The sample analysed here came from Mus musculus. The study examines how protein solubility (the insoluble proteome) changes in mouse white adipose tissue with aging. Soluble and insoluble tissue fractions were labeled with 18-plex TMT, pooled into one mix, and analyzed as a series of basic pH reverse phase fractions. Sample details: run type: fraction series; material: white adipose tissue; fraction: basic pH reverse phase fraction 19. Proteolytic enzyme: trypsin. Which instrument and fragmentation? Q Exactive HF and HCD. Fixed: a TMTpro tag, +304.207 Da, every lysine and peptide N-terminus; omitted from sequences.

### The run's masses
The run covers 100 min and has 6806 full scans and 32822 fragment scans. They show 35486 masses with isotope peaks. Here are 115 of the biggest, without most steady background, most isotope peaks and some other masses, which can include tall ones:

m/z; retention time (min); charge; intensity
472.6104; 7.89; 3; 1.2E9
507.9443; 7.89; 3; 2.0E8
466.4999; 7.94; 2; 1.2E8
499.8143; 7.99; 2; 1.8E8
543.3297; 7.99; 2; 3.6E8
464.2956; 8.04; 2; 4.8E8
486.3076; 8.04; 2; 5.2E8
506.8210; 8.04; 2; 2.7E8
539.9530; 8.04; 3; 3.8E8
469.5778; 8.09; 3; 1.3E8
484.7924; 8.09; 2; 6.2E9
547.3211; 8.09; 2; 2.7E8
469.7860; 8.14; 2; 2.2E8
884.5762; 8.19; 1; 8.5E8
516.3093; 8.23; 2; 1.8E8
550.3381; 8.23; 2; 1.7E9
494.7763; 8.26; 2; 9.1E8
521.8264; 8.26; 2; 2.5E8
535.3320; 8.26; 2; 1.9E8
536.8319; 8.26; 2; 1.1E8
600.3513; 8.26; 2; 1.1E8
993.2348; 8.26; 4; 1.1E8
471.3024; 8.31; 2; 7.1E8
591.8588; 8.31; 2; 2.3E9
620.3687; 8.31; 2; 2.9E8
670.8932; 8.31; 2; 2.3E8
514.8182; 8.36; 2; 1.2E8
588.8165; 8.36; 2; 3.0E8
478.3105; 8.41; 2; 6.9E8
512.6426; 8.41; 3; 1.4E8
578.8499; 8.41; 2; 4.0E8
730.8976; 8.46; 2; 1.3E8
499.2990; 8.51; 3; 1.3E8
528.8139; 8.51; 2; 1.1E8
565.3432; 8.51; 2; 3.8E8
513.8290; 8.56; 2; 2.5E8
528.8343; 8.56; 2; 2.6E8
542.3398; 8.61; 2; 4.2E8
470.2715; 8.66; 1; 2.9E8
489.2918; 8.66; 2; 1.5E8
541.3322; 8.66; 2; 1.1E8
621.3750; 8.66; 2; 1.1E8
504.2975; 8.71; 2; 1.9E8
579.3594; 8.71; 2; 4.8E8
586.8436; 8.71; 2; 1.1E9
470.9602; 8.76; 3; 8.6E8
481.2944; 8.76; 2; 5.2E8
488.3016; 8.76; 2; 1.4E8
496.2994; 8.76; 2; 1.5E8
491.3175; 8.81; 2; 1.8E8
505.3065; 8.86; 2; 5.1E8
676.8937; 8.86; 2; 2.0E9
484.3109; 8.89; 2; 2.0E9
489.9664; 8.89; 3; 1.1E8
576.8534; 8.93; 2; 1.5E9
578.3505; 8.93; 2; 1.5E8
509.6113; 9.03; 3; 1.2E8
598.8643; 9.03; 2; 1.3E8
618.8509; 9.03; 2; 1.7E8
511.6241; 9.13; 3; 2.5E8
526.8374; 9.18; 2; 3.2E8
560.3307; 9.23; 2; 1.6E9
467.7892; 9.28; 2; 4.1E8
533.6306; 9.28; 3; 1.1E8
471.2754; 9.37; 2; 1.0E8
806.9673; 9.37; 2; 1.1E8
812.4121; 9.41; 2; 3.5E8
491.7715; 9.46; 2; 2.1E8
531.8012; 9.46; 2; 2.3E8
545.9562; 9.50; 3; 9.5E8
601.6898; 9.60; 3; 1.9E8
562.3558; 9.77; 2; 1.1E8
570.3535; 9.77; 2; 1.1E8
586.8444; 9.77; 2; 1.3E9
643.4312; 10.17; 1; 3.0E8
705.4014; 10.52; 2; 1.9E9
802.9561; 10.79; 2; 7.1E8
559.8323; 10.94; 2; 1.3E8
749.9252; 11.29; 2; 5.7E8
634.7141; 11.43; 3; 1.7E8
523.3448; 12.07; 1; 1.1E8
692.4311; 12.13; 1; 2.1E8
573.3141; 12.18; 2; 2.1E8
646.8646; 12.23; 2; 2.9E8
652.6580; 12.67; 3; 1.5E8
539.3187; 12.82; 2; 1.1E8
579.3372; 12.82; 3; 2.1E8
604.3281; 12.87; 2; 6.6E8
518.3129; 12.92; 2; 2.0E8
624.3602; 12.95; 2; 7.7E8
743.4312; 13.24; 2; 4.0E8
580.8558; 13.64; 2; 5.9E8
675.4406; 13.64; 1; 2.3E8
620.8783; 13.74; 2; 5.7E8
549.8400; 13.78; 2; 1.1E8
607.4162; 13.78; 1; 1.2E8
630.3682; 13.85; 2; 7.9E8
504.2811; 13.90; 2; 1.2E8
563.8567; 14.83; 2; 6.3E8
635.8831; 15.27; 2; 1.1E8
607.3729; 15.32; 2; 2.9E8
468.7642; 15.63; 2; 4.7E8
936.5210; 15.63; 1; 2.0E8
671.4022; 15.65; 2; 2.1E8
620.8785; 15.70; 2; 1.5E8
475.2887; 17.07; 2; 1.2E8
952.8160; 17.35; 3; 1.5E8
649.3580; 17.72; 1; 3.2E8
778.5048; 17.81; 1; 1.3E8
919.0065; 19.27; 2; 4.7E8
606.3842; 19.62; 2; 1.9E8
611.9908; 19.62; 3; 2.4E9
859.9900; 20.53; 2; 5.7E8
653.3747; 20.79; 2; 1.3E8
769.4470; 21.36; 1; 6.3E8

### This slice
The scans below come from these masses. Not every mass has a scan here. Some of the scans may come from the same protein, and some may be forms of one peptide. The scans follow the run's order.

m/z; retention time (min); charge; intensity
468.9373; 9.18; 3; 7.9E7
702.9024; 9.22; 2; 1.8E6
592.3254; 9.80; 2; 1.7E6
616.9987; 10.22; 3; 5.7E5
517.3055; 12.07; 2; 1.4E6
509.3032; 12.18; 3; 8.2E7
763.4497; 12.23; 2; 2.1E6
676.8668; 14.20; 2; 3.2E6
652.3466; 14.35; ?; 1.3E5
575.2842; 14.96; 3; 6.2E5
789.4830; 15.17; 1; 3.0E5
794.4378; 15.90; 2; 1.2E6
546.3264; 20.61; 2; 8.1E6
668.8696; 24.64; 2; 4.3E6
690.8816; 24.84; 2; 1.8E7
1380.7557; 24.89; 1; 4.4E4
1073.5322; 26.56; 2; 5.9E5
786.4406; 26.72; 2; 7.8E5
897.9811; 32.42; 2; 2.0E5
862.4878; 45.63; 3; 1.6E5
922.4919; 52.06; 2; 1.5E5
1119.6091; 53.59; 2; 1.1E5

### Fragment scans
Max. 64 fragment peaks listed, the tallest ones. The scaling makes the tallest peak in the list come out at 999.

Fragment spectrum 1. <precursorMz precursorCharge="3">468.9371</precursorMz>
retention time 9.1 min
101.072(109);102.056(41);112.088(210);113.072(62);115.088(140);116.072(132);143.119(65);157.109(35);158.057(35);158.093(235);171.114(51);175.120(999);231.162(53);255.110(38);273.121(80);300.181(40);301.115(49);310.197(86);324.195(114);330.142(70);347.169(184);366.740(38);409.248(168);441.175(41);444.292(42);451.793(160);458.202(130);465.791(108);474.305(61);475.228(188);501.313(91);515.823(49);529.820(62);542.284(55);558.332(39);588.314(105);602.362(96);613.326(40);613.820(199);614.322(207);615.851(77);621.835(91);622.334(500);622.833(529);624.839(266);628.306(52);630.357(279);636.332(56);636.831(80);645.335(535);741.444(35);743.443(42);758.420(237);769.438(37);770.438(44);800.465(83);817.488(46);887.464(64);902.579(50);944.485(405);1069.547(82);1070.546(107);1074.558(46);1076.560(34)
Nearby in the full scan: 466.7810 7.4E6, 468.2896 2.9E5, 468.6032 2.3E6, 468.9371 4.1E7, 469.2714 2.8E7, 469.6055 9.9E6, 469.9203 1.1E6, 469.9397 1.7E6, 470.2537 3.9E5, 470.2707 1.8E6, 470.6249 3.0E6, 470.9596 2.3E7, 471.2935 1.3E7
Potential peptides:
1. RGEIGLQGDR | 99%
Marked peaks: immonium Q 101.072, immonium E 102.056, immonium R-NH3 112.088, int. IG-CO 143.119, y1-H2O 157.109, y1-NH3 158.093, int. IG 171.114, y1 175.120, b1^2 231.162, y2-NH3 273.121, int. QGD 301.115, b3^2 324.195, y3-NH3 330.142, y3 347.169, b5^2 409.248, y4-NH3 458.202, b6^2 465.791, y4 475.228, b2-NH3 501.313, b7^2 529.820, b8^2 558.332, y5 588.314, b9^2 615.851, y6-NH3 628.306, b3-NH3 630.357, y6 645.335, b4-NH3 743.443, y7 758.420, b5-NH3 800.465, b5 817.488, y8 887.464, y9 944.485

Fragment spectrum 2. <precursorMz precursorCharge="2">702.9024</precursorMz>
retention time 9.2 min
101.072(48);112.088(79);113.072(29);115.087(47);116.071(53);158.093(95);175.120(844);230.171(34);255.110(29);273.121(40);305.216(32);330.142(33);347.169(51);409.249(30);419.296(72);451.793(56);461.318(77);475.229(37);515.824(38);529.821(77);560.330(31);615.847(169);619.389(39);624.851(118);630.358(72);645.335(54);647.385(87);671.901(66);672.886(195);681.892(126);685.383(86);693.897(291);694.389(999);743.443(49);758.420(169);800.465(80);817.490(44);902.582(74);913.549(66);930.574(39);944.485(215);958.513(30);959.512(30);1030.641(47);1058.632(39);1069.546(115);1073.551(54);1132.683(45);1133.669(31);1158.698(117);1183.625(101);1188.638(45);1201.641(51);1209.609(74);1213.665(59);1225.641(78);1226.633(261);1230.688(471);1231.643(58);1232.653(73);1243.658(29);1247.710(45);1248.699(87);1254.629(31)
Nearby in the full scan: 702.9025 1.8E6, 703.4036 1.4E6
Same neutral mass as scan 1, at another charge and at about the same time. Recurring here: scan 1's b7^2, b9^2, y1, y3, y4, y6, y7 and y9.
Potential peptides:
1. RGEIGLQGDR | 99%
Marked peaks: immonium Q 101.072, immonium R-NH3 112.088, y1-NH3 158.093, y1 175.120, y2-NH3 273.121, intact tag 305.216, y3-NH3 330.142, y3 347.169, b5^2 409.249, b1 461.318, y4 475.229, b7^2 529.821, b9^2 615.847, a3 619.389, b3-NH3 630.358, y6 645.335, b3 647.385, precursor-H2O^2 693.897, precursor-NH3^2 694.389, b4-NH3 743.443, y7 758.420, b5-NH3 800.465, b5 817.490, a6 902.582, b6-NH3 913.549, b6 930.574, y9 944.485, a7 1030.641, b7 1058.632, b9-NH3 1213.665, b9 1230.688

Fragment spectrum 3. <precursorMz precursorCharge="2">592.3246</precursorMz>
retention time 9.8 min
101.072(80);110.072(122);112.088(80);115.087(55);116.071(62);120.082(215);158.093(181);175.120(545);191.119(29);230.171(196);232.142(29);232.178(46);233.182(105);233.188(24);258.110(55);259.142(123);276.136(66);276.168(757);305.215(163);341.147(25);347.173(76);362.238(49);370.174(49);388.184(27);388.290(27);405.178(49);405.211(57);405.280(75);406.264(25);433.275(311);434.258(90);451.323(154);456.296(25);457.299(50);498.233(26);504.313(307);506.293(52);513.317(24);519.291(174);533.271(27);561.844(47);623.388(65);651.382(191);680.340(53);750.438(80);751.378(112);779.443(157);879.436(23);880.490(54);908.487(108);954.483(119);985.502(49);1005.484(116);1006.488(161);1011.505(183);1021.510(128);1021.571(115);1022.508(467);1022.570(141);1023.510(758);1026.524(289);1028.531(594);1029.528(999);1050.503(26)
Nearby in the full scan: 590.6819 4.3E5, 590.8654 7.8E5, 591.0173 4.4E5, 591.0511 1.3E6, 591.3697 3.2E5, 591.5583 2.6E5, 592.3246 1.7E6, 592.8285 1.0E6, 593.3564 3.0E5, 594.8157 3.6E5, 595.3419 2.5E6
Potential peptides:
1. QAFQETR | 90%
Marked peaks: immonium Q 101.072, immonium R-NH3 112.088, immonium F 120.082, y1-NH3 158.093, y1 175.120, y2-NH3 259.142, y2 276.168, intact tag 305.215, int. AFQ 347.173, y3-NH3 388.184, int. FQE 405.178, y3 405.211, a1 405.280, b1 433.275, b2 504.313, y4 533.271, a3 623.388, b3 651.382, y5 680.340, y6 751.378, b4 779.443, a5 880.490, b5 908.487

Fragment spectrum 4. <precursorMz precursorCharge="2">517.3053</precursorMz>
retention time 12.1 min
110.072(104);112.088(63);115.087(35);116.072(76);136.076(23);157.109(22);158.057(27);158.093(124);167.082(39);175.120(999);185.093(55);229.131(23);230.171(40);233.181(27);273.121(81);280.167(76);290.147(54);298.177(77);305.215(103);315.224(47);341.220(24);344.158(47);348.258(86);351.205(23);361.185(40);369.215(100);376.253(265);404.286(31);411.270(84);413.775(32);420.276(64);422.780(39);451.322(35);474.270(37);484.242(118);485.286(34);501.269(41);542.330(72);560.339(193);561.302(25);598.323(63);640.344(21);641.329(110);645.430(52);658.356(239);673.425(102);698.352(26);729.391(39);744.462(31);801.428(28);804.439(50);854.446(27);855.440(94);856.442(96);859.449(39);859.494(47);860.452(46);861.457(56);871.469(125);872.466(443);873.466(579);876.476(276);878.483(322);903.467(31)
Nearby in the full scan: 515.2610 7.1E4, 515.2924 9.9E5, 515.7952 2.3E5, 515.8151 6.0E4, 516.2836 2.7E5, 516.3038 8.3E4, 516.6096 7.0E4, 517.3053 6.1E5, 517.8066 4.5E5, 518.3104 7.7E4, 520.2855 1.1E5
Potential peptides:
1. APSLADR | 99%
Marked peaks: immonium R-NH3 112.088, y1-H2O 157.109, y1-NH3 158.093, int. PS-H2O 167.082, y1 175.120, int. PS 185.093, y2-NH3 273.121, int. PSL-H2O 280.167, y2 290.147, int. PSL 298.177, intact tag 305.215, y3-NH3 344.158, a1 348.258, y3 361.185, int. PSLA 369.215, b1 376.253, y4 474.270, int. PSLAD 484.242, b3-H2O 542.330, b3 560.339, y5 561.302, y6-H2O 640.344, y6-NH3 641.329, a4 645.430, y6 658.356, b4 673.425, b5 744.462, b6 859.494

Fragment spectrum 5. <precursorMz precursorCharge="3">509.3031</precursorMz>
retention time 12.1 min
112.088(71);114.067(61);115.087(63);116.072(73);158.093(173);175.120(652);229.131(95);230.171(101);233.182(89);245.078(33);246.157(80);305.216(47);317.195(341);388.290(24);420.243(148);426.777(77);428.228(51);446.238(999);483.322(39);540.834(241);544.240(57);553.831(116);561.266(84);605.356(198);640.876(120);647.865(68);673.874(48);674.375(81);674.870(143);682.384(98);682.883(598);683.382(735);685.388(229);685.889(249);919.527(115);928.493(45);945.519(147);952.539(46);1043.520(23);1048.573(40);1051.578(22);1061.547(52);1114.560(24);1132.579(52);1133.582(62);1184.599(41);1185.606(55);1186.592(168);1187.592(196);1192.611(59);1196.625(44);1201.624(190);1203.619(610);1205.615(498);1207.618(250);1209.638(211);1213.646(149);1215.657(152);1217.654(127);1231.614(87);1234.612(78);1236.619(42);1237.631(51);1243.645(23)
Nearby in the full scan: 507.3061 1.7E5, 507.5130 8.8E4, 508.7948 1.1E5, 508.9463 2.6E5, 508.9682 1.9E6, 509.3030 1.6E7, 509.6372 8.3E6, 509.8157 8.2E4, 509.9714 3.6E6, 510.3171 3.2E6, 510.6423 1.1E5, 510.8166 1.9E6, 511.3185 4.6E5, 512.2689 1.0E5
Potential peptides:
1. DKLDEAAR | 99%
Marked peaks: immonium R-NH3 112.088, y1-NH3 158.093, y1 175.120, y2-NH3 229.131, y2 246.157, intact tag 305.216, y3 317.195, b1 420.243, b2^2 426.777, y4-H2O 428.228, y4 446.238, b3^2 483.322, b4^2 540.834, y5-NH3 544.240, y7^2 553.831, y5 561.266, b5^2 605.356, b6^2 640.876

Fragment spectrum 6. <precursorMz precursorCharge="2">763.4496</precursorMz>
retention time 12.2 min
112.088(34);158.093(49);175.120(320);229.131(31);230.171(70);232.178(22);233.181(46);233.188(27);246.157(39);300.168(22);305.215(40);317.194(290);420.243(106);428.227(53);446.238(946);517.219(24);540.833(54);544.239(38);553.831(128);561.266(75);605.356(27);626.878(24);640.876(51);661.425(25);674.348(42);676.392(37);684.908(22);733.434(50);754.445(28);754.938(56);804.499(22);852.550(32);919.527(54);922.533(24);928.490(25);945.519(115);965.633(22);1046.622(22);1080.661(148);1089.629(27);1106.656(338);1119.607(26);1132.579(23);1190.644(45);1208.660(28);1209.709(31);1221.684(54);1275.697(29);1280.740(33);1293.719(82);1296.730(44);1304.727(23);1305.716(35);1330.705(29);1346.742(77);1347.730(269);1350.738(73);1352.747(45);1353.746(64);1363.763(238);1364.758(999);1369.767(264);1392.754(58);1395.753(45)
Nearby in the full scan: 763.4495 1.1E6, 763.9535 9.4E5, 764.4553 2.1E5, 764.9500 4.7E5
The same neutral mass as scan 5, at another charge and at about the same time. Recurring here: that scan's b5^2, b6^2, y1, y2, y3, y4, y5 and y7^2.
Potential peptides:
1. DKLDEAAR | 99%
Marked peaks: immonium R-NH3 112.088, y1-NH3 158.093, y1 175.120, y2-NH3 229.131, y2 246.157, y3-NH3 300.168, intact tag 305.215, y3 317.194, b1 420.243, y4-H2O 428.227, y4 446.238, b4^2 540.833, y5-NH3 544.239, y7^2 553.831, y5 561.266, b5^2 605.356, b6^2 640.876, int. KLD 661.425, y6 674.348, b7^2 676.392, precursor-H2O^2 754.445, precursor-NH3^2 754.938, b2 852.550, b3 965.633, b4 1080.661, y7-NH3 1089.629, y7 1106.656, b5 1209.709, b6 1280.740

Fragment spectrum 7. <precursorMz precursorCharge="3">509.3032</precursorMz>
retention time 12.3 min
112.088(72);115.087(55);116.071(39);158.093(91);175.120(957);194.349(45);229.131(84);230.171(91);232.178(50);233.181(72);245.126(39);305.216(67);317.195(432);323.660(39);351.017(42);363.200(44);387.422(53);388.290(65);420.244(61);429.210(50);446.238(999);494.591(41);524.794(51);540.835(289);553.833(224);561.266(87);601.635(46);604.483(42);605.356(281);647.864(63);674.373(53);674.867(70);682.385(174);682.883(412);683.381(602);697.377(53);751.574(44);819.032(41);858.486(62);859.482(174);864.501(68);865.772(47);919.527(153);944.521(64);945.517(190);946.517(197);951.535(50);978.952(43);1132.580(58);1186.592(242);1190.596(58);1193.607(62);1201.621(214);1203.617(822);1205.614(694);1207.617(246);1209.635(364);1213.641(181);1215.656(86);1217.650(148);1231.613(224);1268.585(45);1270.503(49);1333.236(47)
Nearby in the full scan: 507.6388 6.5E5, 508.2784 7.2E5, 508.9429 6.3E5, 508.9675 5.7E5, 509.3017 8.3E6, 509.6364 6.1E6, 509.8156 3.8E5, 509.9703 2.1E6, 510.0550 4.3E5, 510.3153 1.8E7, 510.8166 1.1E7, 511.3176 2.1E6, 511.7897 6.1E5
The same precursor as scan 5 and at about the same time. The peaks in common include scan 5's b1, b4^2, b5^2, y1, y3, y4, y5 and y7^2.
Potential peptides:
1. DKLDEAAR | 99%
Marked peaks: immonium R-NH3 112.088, y1-NH3 158.093, y1 175.120, y2-NH3 229.131, intact tag 305.216, y3 317.195, b1 420.244, y4-NH3 429.210, y4 446.238, b4^2 540.835, y7^2 553.833, y5 561.266, b5^2 605.356

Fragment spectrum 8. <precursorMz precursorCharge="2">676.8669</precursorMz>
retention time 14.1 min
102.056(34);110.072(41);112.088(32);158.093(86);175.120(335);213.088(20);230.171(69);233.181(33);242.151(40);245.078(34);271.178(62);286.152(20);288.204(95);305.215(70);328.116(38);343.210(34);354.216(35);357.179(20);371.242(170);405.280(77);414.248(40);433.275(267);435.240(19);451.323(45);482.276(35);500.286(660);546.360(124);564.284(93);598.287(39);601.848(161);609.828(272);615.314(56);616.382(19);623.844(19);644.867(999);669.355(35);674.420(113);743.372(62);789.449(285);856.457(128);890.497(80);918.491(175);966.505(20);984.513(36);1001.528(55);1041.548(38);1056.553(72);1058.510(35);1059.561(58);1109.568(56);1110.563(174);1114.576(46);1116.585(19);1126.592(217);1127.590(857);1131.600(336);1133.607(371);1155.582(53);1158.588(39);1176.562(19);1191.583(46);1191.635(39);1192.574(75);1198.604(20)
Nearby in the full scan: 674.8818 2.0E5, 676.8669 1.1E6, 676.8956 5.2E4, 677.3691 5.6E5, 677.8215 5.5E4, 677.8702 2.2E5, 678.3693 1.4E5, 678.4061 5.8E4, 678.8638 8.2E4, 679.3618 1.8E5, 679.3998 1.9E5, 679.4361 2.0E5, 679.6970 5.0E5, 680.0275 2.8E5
Potential peptides:
1. QLQDEM[Oxidation]LR | 99%
Marked peaks: immonium E 102.056, immonium R-NH3 112.088, y1-NH3 158.093, y1 175.120, y2-NH3 271.178, y2 288.204, intact tag 305.215, int. LQD 357.179, y3-CH4SO 371.242, a1 405.280, b1 433.275, y3 435.240, y4-CH4SO 500.286, b2 546.360, y4 564.284, y5-CH4SO 615.314, precursor-CH4SO^2 644.867, b3 674.420, y6-CH4SO 743.372, b4 789.449, y7-CH4SO 856.457, a5 890.497, b5 918.491, b6-CH4SO 1001.528

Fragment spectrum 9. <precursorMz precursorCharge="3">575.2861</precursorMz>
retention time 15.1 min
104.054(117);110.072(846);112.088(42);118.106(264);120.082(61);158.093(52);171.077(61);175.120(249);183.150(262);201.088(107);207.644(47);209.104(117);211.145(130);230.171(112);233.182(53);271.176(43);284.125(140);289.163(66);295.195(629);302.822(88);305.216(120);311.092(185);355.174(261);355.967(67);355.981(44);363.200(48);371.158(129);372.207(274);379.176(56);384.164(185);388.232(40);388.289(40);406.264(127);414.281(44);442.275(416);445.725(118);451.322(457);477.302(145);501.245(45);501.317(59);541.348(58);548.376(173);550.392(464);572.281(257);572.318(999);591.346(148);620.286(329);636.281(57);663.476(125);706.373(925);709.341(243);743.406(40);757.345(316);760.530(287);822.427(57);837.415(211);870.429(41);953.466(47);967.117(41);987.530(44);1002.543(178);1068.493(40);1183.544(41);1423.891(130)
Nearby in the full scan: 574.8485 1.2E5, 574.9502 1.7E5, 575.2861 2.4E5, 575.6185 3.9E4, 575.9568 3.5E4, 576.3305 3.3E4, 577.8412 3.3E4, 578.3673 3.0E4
Potential peptides:
1. HVSDM[Oxidation]FDPSVGGR | 85%
2. TANDM[Oxidation]IHAENMR at M+1 | 5%
The fragments do not clearly separate these candidates.
Marked peaks (top candidate): immonium M 104.054, immonium H 110.072, immonium R-NH3 112.088, immonium F 120.082, y1-NH3 158.093, y1 175.120, b2^2 271.176, y3 289.163, intact tag 305.216, b4-H2O^2 363.200, b4^2 372.207, y4 388.232, a1 414.281, b1 442.275, b5^2 445.725, b2 541.348, y6 572.318, b10-H2O^2 709.341, b4 743.406

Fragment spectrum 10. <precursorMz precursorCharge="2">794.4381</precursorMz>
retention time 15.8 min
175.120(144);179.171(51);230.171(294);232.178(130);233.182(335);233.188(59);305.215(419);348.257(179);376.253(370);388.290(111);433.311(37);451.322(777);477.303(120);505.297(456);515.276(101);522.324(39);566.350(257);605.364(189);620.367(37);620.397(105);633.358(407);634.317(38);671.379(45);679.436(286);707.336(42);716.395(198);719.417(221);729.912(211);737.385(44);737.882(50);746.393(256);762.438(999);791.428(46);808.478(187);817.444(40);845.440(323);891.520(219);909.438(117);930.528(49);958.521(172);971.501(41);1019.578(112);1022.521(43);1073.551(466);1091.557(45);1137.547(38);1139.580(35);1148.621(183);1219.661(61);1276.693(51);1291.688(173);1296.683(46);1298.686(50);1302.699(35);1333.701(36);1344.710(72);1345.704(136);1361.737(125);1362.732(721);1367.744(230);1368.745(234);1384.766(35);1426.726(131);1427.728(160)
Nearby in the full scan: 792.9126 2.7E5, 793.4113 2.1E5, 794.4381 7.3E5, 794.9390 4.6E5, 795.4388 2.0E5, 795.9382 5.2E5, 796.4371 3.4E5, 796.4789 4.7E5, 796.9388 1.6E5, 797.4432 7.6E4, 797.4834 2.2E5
Potential peptides:
1. AEQM[Oxidation]ELDK | 99%
Marked peaks: intact tag 305.215, a1 348.257, b1 376.253, y1-H2O 433.311, y1 451.322, a2 477.303, b2 505.297, y2 566.350, a3 605.364, b3 633.358, y3 679.436, b4-CH4SO 716.395, precursor-CH4SO^2 762.438, y4 808.478, b5-CH4SO 845.440, y5-CH4SO 891.520, b5 909.438, b6-CH4SO 958.521, y6-CH4SO 1019.578, b6 1022.521, b7-CH4SO 1073.551, b7 1137.547, y7-CH4SO 1148.621

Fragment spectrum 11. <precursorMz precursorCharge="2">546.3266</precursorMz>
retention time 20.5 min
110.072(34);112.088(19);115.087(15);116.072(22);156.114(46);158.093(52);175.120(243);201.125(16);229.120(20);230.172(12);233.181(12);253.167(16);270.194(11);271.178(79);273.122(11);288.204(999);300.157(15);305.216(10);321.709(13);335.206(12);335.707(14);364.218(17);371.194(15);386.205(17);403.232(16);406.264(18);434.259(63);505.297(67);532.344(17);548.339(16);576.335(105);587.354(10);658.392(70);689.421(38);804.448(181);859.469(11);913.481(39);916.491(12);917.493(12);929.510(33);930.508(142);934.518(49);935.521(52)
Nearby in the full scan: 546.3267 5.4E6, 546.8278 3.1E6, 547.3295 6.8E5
Potential peptides:
1. EAALDLR | 98%
Marked peaks: immonium R-NH3 112.088, y1-NH3 158.093, y1 175.120, int. LD-CO 201.125, int. LD 229.120, y2-H2O 270.194, y2-NH3 271.178, y2 288.204, int. ALD 300.157, intact tag 305.216, int. AALD 371.194, y3-NH3 386.205, y3 403.232, a1 406.264, b1 434.259, b2 505.297, a3 548.339, b3 576.335, y5 587.354, y6 658.392, b4 689.421, b5 804.448

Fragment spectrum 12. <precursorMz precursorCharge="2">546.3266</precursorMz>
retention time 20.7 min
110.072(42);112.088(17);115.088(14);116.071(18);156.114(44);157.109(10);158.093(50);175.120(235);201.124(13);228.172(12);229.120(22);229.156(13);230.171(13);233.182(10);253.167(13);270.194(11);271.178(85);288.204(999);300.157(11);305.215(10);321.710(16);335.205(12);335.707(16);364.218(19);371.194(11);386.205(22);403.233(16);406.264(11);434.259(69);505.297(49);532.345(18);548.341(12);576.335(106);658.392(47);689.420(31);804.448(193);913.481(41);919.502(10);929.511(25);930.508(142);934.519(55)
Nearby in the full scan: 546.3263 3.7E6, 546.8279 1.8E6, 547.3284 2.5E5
Same precursor as scan 11 and at about the same time. The peaks in common include that scan's b2, b3, b4, b5, y1, y2, y3 and y6.
Potential peptides:
1. EAALDLR | 99%
Marked peaks: immonium R-NH3 112.088, y1-H2O 157.109, y1-NH3 158.093, y1 175.120, int. LD-CO 201.124, int. LD 229.120, y2-H2O 270.194, y2-NH3 271.178, y2 288.204, int. ALD 300.157, intact tag 305.215, int. AALD 371.194, y3-NH3 386.205, y3 403.233, a1 406.264, b1 434.259, b2 505.297, a3 548.341, b3 576.335, y6 658.392, b4 689.420, b5 804.448

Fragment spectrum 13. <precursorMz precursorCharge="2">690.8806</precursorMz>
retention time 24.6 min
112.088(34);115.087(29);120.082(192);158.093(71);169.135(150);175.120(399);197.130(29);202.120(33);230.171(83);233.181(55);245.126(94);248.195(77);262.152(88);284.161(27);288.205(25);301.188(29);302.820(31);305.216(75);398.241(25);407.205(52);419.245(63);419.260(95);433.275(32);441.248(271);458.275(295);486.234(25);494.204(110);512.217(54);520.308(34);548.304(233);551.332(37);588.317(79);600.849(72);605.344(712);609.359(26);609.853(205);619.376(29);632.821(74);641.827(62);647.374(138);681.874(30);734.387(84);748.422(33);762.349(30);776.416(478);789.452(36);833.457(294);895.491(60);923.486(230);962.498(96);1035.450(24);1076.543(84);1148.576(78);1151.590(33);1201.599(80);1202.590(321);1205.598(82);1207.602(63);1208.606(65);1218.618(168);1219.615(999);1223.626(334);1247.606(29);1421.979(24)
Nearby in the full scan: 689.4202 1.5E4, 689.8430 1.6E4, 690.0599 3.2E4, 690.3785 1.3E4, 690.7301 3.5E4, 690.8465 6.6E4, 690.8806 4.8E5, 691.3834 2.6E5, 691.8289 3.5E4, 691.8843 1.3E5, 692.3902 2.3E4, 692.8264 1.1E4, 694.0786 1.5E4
Potential peptides:
1. NEVEFPVSR | 99%
Marked peaks: immonium R-NH3 112.088, immonium F 120.082, y1-NH3 158.093, int. PV-CO 169.135, y1 175.120, int. PV 197.130, y2-NH3 245.126, y2 262.152, int. PVS 284.161, intact tag 305.216, b1 419.260, y4-NH3 441.248, y4 458.275, a2 520.308, b2 548.304, y5-NH3 588.317, y5 605.344, a3 619.376, b3 647.374, precursor-H2O^2 681.874, y6 734.387, a4 748.422, b4 776.416, y7 833.457, a5 895.491, b5 923.486, y8 962.498

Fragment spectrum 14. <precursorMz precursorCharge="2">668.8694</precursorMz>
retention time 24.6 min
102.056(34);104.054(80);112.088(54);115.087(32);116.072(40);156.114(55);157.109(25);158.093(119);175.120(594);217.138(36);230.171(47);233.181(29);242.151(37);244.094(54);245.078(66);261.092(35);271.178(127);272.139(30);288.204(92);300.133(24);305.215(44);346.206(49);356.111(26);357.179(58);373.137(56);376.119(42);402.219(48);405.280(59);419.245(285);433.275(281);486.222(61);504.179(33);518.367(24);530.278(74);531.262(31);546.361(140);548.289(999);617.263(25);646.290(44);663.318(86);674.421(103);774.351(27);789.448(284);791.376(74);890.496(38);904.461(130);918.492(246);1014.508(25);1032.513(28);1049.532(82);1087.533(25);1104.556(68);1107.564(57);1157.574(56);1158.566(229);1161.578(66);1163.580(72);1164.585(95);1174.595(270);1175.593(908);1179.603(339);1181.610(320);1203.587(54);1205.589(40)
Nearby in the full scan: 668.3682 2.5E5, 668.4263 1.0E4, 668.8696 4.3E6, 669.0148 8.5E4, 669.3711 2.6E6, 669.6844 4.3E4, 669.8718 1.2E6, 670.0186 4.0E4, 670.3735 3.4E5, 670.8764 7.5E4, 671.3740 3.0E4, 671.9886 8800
Against scan 8, the neutral mass is about 15.99 Da lighter. Shared peaks include that scan's b1, b2, b3, b4, b5, y1 and y2. Moved by the same mass: that scan's y3 to 419.245, y4 to 548.289.
Potential peptides:
1. QLQDEMLR | 99%
Marked peaks: immonium E 102.056, immonium M 104.054, immonium R-NH3 112.088, y1-H2O 157.109, y1-NH3 158.093, y1 175.120, int. LQ 242.151, int. QD 244.094, int. DE 245.078, int. EM 261.092, y2-NH3 271.178, y2 288.204, intact tag 305.215, int. LQD 357.179, int. QDE 373.137, int. DEM 376.119, y3-NH3 402.219, a1 405.280, y3 419.245, b1 433.275, int. LQDE 486.222, int. QDEM 504.179, a2 518.367, y4-H2O 530.278, y4-NH3 531.262, b2 546.361, y4 548.289, y5-NH3 646.290, y5 663.318, b3 674.421, y6-NH3 774.351, b4 789.448, y6 791.376, a5 890.496, y7 904.461, b5 918.492, b6-NH3 1032.513, b6 1049.532

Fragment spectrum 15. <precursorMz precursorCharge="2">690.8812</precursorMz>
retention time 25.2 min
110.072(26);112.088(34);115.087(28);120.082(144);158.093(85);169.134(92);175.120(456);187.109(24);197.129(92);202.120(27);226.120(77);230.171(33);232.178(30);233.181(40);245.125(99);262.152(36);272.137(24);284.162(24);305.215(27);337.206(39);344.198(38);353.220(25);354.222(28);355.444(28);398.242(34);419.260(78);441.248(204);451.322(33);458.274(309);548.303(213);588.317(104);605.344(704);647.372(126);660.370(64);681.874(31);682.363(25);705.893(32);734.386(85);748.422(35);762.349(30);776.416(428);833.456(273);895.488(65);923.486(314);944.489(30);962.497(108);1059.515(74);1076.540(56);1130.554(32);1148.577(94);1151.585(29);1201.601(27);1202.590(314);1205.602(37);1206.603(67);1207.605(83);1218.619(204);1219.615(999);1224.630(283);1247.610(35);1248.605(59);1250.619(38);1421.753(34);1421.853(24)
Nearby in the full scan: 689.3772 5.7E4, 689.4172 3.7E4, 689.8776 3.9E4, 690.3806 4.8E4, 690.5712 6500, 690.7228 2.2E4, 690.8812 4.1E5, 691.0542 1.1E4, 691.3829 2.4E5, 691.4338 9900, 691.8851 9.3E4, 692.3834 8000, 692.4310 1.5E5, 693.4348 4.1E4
The same precursor as scan 13. Shared peaks include scan 13's b5, y1, y2, y4, y5, y6, y7 and y8.
Potential peptides:
1. NEVEFPVSR | 99%
Marked peaks: immonium R-NH3 112.088, immonium F 120.082, y1-NH3 158.093, int. PV-CO 169.134, y1 175.120, int. VS 187.109, int. PV 197.129, y2-NH3 245.125, y2 262.152, int. PVS 284.162, intact tag 305.215, y3-NH3 344.198, b1 419.260, y4-NH3 441.248, y4 458.274, b2 548.303, y5-NH3 588.317, y5 605.344, b3 647.372, precursor-H2O^2 681.874, precursor-NH3^2 682.363, y6 734.386, a4 748.422, b4 776.416, y7 833.456, a5 895.488, b5 923.486, y8-H2O 944.489, y8 962.497

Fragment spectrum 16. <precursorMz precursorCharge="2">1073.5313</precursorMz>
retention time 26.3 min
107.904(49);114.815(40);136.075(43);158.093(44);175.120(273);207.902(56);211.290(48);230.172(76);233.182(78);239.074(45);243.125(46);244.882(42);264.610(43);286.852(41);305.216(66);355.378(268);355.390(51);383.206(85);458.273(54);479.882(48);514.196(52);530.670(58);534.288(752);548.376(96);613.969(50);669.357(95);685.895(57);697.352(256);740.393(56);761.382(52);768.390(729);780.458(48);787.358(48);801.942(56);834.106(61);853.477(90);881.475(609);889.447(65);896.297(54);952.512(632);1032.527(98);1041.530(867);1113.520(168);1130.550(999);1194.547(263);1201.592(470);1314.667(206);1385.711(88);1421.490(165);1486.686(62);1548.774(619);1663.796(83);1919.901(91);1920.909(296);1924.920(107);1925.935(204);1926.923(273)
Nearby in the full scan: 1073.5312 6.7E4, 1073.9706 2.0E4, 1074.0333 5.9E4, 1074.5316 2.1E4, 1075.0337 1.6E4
Potential peptides:
1. GGDYALAPGSQSSEM[Oxidation]SLR | 90%
Marked peaks: immonium Y 136.075, y1-NH3 158.093, y1 175.120, intact tag 305.216, y4-CH4SO 458.273, b3 534.288, a4 669.357, b4 697.352, a5 740.393, y7-CH4SO 761.382, b5 768.390, a6 853.477, b6 881.475, y8-CH4SO 889.447, b7 952.512, precursor-CH4SO^2 1041.530, y11-CH4SO 1130.550, y11 1194.547, y12-CH4SO 1201.592, y13-CH4SO 1314.667, y14-CH4SO 1385.711, y15-CH4SO 1548.774, y16-CH4SO 1663.796

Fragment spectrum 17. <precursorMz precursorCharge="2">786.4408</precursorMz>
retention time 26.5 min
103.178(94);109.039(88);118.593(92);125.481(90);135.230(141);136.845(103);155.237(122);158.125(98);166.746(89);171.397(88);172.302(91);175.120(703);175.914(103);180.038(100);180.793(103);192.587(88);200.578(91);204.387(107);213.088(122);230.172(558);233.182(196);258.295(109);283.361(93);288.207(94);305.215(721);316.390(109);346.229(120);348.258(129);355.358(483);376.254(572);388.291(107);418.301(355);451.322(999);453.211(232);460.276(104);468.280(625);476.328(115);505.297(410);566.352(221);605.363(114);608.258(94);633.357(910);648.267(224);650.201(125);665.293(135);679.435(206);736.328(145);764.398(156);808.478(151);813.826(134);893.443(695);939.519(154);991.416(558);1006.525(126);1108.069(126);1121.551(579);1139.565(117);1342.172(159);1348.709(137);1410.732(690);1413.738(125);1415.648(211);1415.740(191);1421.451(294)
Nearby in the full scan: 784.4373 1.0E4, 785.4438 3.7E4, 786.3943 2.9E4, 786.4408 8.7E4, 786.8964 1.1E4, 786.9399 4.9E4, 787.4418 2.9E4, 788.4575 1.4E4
Compared with scan 10, the neutral mass is about 15.99 Da lighter. Recurring here: that scan's b1, b2, b3, y1, y2, y3 and y4. Shifted by that mass: scan 10's b5 to 893.443, b6 to 1006.525, b7 to 1121.551.
Potential peptides:
1. AEQMELDK | 99%
Marked peaks: intact tag 305.215, a1 348.258, b1 376.254, y1 451.322, b2 505.297, y2 566.352, a3 605.363, b3 633.357, y3 679.435, b4 764.398, y4 808.478, b5 893.443, y5 939.519, b6 1006.525, b7 1121.551

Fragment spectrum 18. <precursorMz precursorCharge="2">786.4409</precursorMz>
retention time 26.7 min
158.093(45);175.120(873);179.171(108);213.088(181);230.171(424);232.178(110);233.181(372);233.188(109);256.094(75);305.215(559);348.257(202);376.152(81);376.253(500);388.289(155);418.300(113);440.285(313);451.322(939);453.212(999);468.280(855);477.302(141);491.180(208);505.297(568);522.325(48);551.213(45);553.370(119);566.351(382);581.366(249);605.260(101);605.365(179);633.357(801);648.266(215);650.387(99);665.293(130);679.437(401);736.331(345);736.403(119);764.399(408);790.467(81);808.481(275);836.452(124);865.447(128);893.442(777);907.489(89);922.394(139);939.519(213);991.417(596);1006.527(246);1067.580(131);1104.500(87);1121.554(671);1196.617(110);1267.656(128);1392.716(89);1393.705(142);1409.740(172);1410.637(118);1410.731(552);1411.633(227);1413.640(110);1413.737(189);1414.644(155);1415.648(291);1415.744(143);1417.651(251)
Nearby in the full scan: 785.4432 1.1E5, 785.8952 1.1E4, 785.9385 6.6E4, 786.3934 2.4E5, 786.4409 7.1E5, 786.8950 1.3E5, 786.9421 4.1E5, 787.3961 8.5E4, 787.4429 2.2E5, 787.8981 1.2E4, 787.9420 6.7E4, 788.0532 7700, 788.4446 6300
Same precursor as scan 17 and at about the same time. Shared peaks include scan 17's b5, b6, b7, y1, y2, y3, y4 and y5.
Potential peptides:
1. AEQMELDK | 99%
Marked peaks: intact tag 305.215, a1 348.257, b1 376.253, y1 451.322, a2 477.302, b2 505.297, y2 566.351, a3 605.365, b3 633.357, y3 679.437, a4 736.403, b4 764.399, y4-H2O 790.467, y4 808.481, a5 865.447, b5 893.442, y5 939.519, b6 1006.527, y6 1067.580, b7 1121.554, y7 1196.617

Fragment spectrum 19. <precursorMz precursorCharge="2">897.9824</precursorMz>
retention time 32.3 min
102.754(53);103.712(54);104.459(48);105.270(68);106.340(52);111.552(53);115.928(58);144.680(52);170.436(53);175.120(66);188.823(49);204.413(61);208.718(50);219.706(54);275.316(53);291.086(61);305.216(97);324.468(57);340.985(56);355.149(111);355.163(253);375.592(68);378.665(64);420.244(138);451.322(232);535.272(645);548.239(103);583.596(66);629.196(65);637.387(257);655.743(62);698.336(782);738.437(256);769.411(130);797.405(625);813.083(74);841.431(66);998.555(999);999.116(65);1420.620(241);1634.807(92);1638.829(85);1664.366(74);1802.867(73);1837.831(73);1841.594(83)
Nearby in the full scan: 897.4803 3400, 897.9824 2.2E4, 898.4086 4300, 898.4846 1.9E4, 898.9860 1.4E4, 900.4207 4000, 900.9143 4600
Potential peptides:
1. DDYVPYTGEK | 99%
Marked peaks: intact tag 305.216, b1 420.244, y1 451.322, b2 535.272, int. PYTGE 548.239, y3 637.387, b3 698.336, y4 738.437, a4 769.411, b4 797.405, y6 998.555

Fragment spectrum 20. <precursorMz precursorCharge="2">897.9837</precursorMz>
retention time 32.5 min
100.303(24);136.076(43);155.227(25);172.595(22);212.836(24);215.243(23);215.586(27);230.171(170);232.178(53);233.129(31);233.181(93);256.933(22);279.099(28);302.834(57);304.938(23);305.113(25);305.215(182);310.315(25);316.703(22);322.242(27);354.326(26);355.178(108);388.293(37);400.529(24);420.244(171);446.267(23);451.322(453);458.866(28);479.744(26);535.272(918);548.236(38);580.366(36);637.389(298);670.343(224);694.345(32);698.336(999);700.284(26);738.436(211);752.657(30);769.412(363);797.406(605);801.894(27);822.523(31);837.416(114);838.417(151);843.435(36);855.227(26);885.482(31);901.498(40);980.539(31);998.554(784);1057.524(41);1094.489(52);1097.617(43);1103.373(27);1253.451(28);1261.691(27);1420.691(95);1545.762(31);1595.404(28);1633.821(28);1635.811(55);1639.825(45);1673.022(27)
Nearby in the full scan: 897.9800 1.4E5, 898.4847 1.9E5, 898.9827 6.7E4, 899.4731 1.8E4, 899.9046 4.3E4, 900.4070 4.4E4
The same precursor as scan 19 and at about the same time. The peaks in common include that scan's b1, b2, b3, b4, y1, y3, y4 and y6.
Potential peptides:
1. DDYVPYTGEK | 99%
Marked peaks: immonium Y 136.076, int. DY 279.099, intact tag 305.215, b1 420.244, y1 451.322, b2 535.272, int. PYTGE 548.236, y2 580.366, y3 637.389, a3 670.343, b3 698.336, y4 738.436, a4 769.412, b4 797.406, y5 901.498, y6-H2O 980.539, y6 998.554, b6 1057.524, y7 1097.617

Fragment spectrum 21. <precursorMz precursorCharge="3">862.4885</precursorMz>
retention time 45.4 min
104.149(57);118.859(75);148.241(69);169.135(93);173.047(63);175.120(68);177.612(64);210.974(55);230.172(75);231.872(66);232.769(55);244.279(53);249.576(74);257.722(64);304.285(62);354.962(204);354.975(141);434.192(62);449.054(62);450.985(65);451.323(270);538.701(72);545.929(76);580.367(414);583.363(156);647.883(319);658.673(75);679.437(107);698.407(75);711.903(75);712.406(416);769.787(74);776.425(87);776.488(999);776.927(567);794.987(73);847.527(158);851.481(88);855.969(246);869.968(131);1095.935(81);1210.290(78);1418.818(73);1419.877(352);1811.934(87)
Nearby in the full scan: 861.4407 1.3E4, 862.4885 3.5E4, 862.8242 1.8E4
Potential peptides:
1. KGEELEEEWAPVEK | 99%
Marked peaks: y1 451.323, y2 580.367, b5^2 583.363, b6^2 647.883, y3 679.437, b7^2 712.406, y4 776.488, b8^2 776.927, y5 847.527, b9^2 869.968

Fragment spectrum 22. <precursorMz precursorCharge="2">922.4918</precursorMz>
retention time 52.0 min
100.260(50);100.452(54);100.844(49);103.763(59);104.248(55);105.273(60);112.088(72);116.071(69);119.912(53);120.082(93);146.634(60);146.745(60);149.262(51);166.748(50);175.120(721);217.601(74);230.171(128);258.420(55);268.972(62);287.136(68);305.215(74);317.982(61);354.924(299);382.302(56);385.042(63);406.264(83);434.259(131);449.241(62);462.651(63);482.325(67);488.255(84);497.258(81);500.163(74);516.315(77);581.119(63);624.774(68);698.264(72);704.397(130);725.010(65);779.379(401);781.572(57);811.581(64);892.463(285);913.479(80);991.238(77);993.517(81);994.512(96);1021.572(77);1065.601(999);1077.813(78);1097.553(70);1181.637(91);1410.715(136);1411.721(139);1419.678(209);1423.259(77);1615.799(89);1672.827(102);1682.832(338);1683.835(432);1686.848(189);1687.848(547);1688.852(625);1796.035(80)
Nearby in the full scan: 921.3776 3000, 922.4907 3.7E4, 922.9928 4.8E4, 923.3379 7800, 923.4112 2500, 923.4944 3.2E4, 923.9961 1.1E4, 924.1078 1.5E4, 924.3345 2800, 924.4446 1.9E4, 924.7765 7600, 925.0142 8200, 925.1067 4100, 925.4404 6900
Potential peptides:
1. ETEDITFSTLVER | 99%
Marked peaks: immonium R-NH3 112.088, immonium F 120.082, y1 175.120, y2-NH3 287.136, intact tag 305.215, a1 406.264, b1 434.259, int. ITFS 449.241, y4 516.315, y6 704.397, b4 779.379, b5 892.463, precursor-H2O^2 913.479, b6 993.517, b6 iso1 994.512, y9 1065.601, y12 1410.715, y12 iso1 1411.721

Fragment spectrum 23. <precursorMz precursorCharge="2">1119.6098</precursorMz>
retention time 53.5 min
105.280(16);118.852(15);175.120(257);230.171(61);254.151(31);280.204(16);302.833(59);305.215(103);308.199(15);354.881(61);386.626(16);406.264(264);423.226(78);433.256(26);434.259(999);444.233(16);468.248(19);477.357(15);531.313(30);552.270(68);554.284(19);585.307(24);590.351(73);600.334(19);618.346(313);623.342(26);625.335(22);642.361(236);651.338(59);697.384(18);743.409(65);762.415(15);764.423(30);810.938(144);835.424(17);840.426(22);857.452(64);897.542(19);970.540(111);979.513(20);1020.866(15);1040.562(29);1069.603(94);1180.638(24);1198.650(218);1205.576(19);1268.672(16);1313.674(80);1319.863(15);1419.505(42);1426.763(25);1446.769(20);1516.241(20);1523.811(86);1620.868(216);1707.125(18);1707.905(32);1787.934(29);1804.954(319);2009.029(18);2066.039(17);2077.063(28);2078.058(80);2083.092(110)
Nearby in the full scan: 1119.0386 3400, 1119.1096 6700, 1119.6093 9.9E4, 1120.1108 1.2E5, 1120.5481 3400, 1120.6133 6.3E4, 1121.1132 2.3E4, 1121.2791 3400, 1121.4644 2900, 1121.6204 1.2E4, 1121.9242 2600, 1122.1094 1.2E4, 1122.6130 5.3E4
Potential peptides:
1. EPSPPIDEVINTPGVVDR | 99%
Marked peaks: y1 175.120, int. PGV 254.151, intact tag 305.215, int. PPI 308.199, a1 406.264, int. PPID 423.226, b1 434.259, int. PGVVD 468.248, b2 531.313, int. PPIDE 552.270, int. PIDEV 554.284, a3 590.351, b3-H2O 600.334, b3 618.346, y6-NH3 625.335, y6 642.361, int. PPIDEV 651.338, b4-H2O 697.384, y7 743.409, y14^2 762.415, y15^2 810.938, y8-NH3 840.426, y8 857.452, y9 970.540, b7 1040.562, y10 1069.603, y11-H2O 1180.638, y11 1198.650, b9 1268.672, y12 1313.674, y13 1426.763, y14 1523.811, y15 1620.868, y16 1707.905, y17-NH3 1787.934, y17 1804.954

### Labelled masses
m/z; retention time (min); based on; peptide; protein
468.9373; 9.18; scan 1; RGEIGLQGDR; Col6a5
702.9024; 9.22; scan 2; RGEIGLQGDR; Col6a5
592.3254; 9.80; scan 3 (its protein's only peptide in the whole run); QAFQETR; Adcy5 (or a close relative) (rests on one peptide)
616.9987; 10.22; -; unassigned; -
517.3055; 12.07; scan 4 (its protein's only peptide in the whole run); APSLADR; Gatad2b (rests on one peptide)
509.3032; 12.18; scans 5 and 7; DKLDEAAR; Col6a5
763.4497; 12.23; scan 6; DKLDEAAR; Col6a5
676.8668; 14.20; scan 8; QLQDEM[Oxidation]LR; Lmna
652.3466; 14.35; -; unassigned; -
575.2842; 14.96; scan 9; HVSDM[Oxidation]FDPSVGGR; Col6a5
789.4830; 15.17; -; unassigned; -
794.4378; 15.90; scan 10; AEQM[Oxidation]ELDK; Col6a5
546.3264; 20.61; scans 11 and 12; EAALDLR; Col6a5
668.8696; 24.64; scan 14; QLQDEMLR; Lmna
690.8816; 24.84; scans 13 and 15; NEVEFPVSR; Col6a5
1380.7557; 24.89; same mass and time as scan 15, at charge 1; NEVEFPVSR; Col6a5
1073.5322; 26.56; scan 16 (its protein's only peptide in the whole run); GGDYALAPGSQSSEM[Oxidation]SLR; H2-L (or a close relative) (rests on one peptide)
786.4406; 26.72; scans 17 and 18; AEQMELDK; Col6a5
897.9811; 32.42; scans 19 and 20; DDYVPYTGEK; Tmod3
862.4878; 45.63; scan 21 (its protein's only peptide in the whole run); KGEELEEEWAPVEK; Aebp1 (rests on one peptide)
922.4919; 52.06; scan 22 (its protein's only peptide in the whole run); ETEDITFSTLVER; Gfpt2 (rests on one peptide)
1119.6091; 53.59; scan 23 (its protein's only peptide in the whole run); EPSPPIDEVINTPGVVDR; Kpna6 (rests on one peptide)

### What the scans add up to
- Scans 1, 2, 5, 6, 7, 9, 10, 11, 12, 13, 15, 17 and 18: 6 peptides of Collagen alpha-5(VI) chain (Col6a5, A6H584). These scans cover residues 388-394, 457-464, 522-530, 964-971, 1122-1134 and 1462-1471 of its 2640 residues.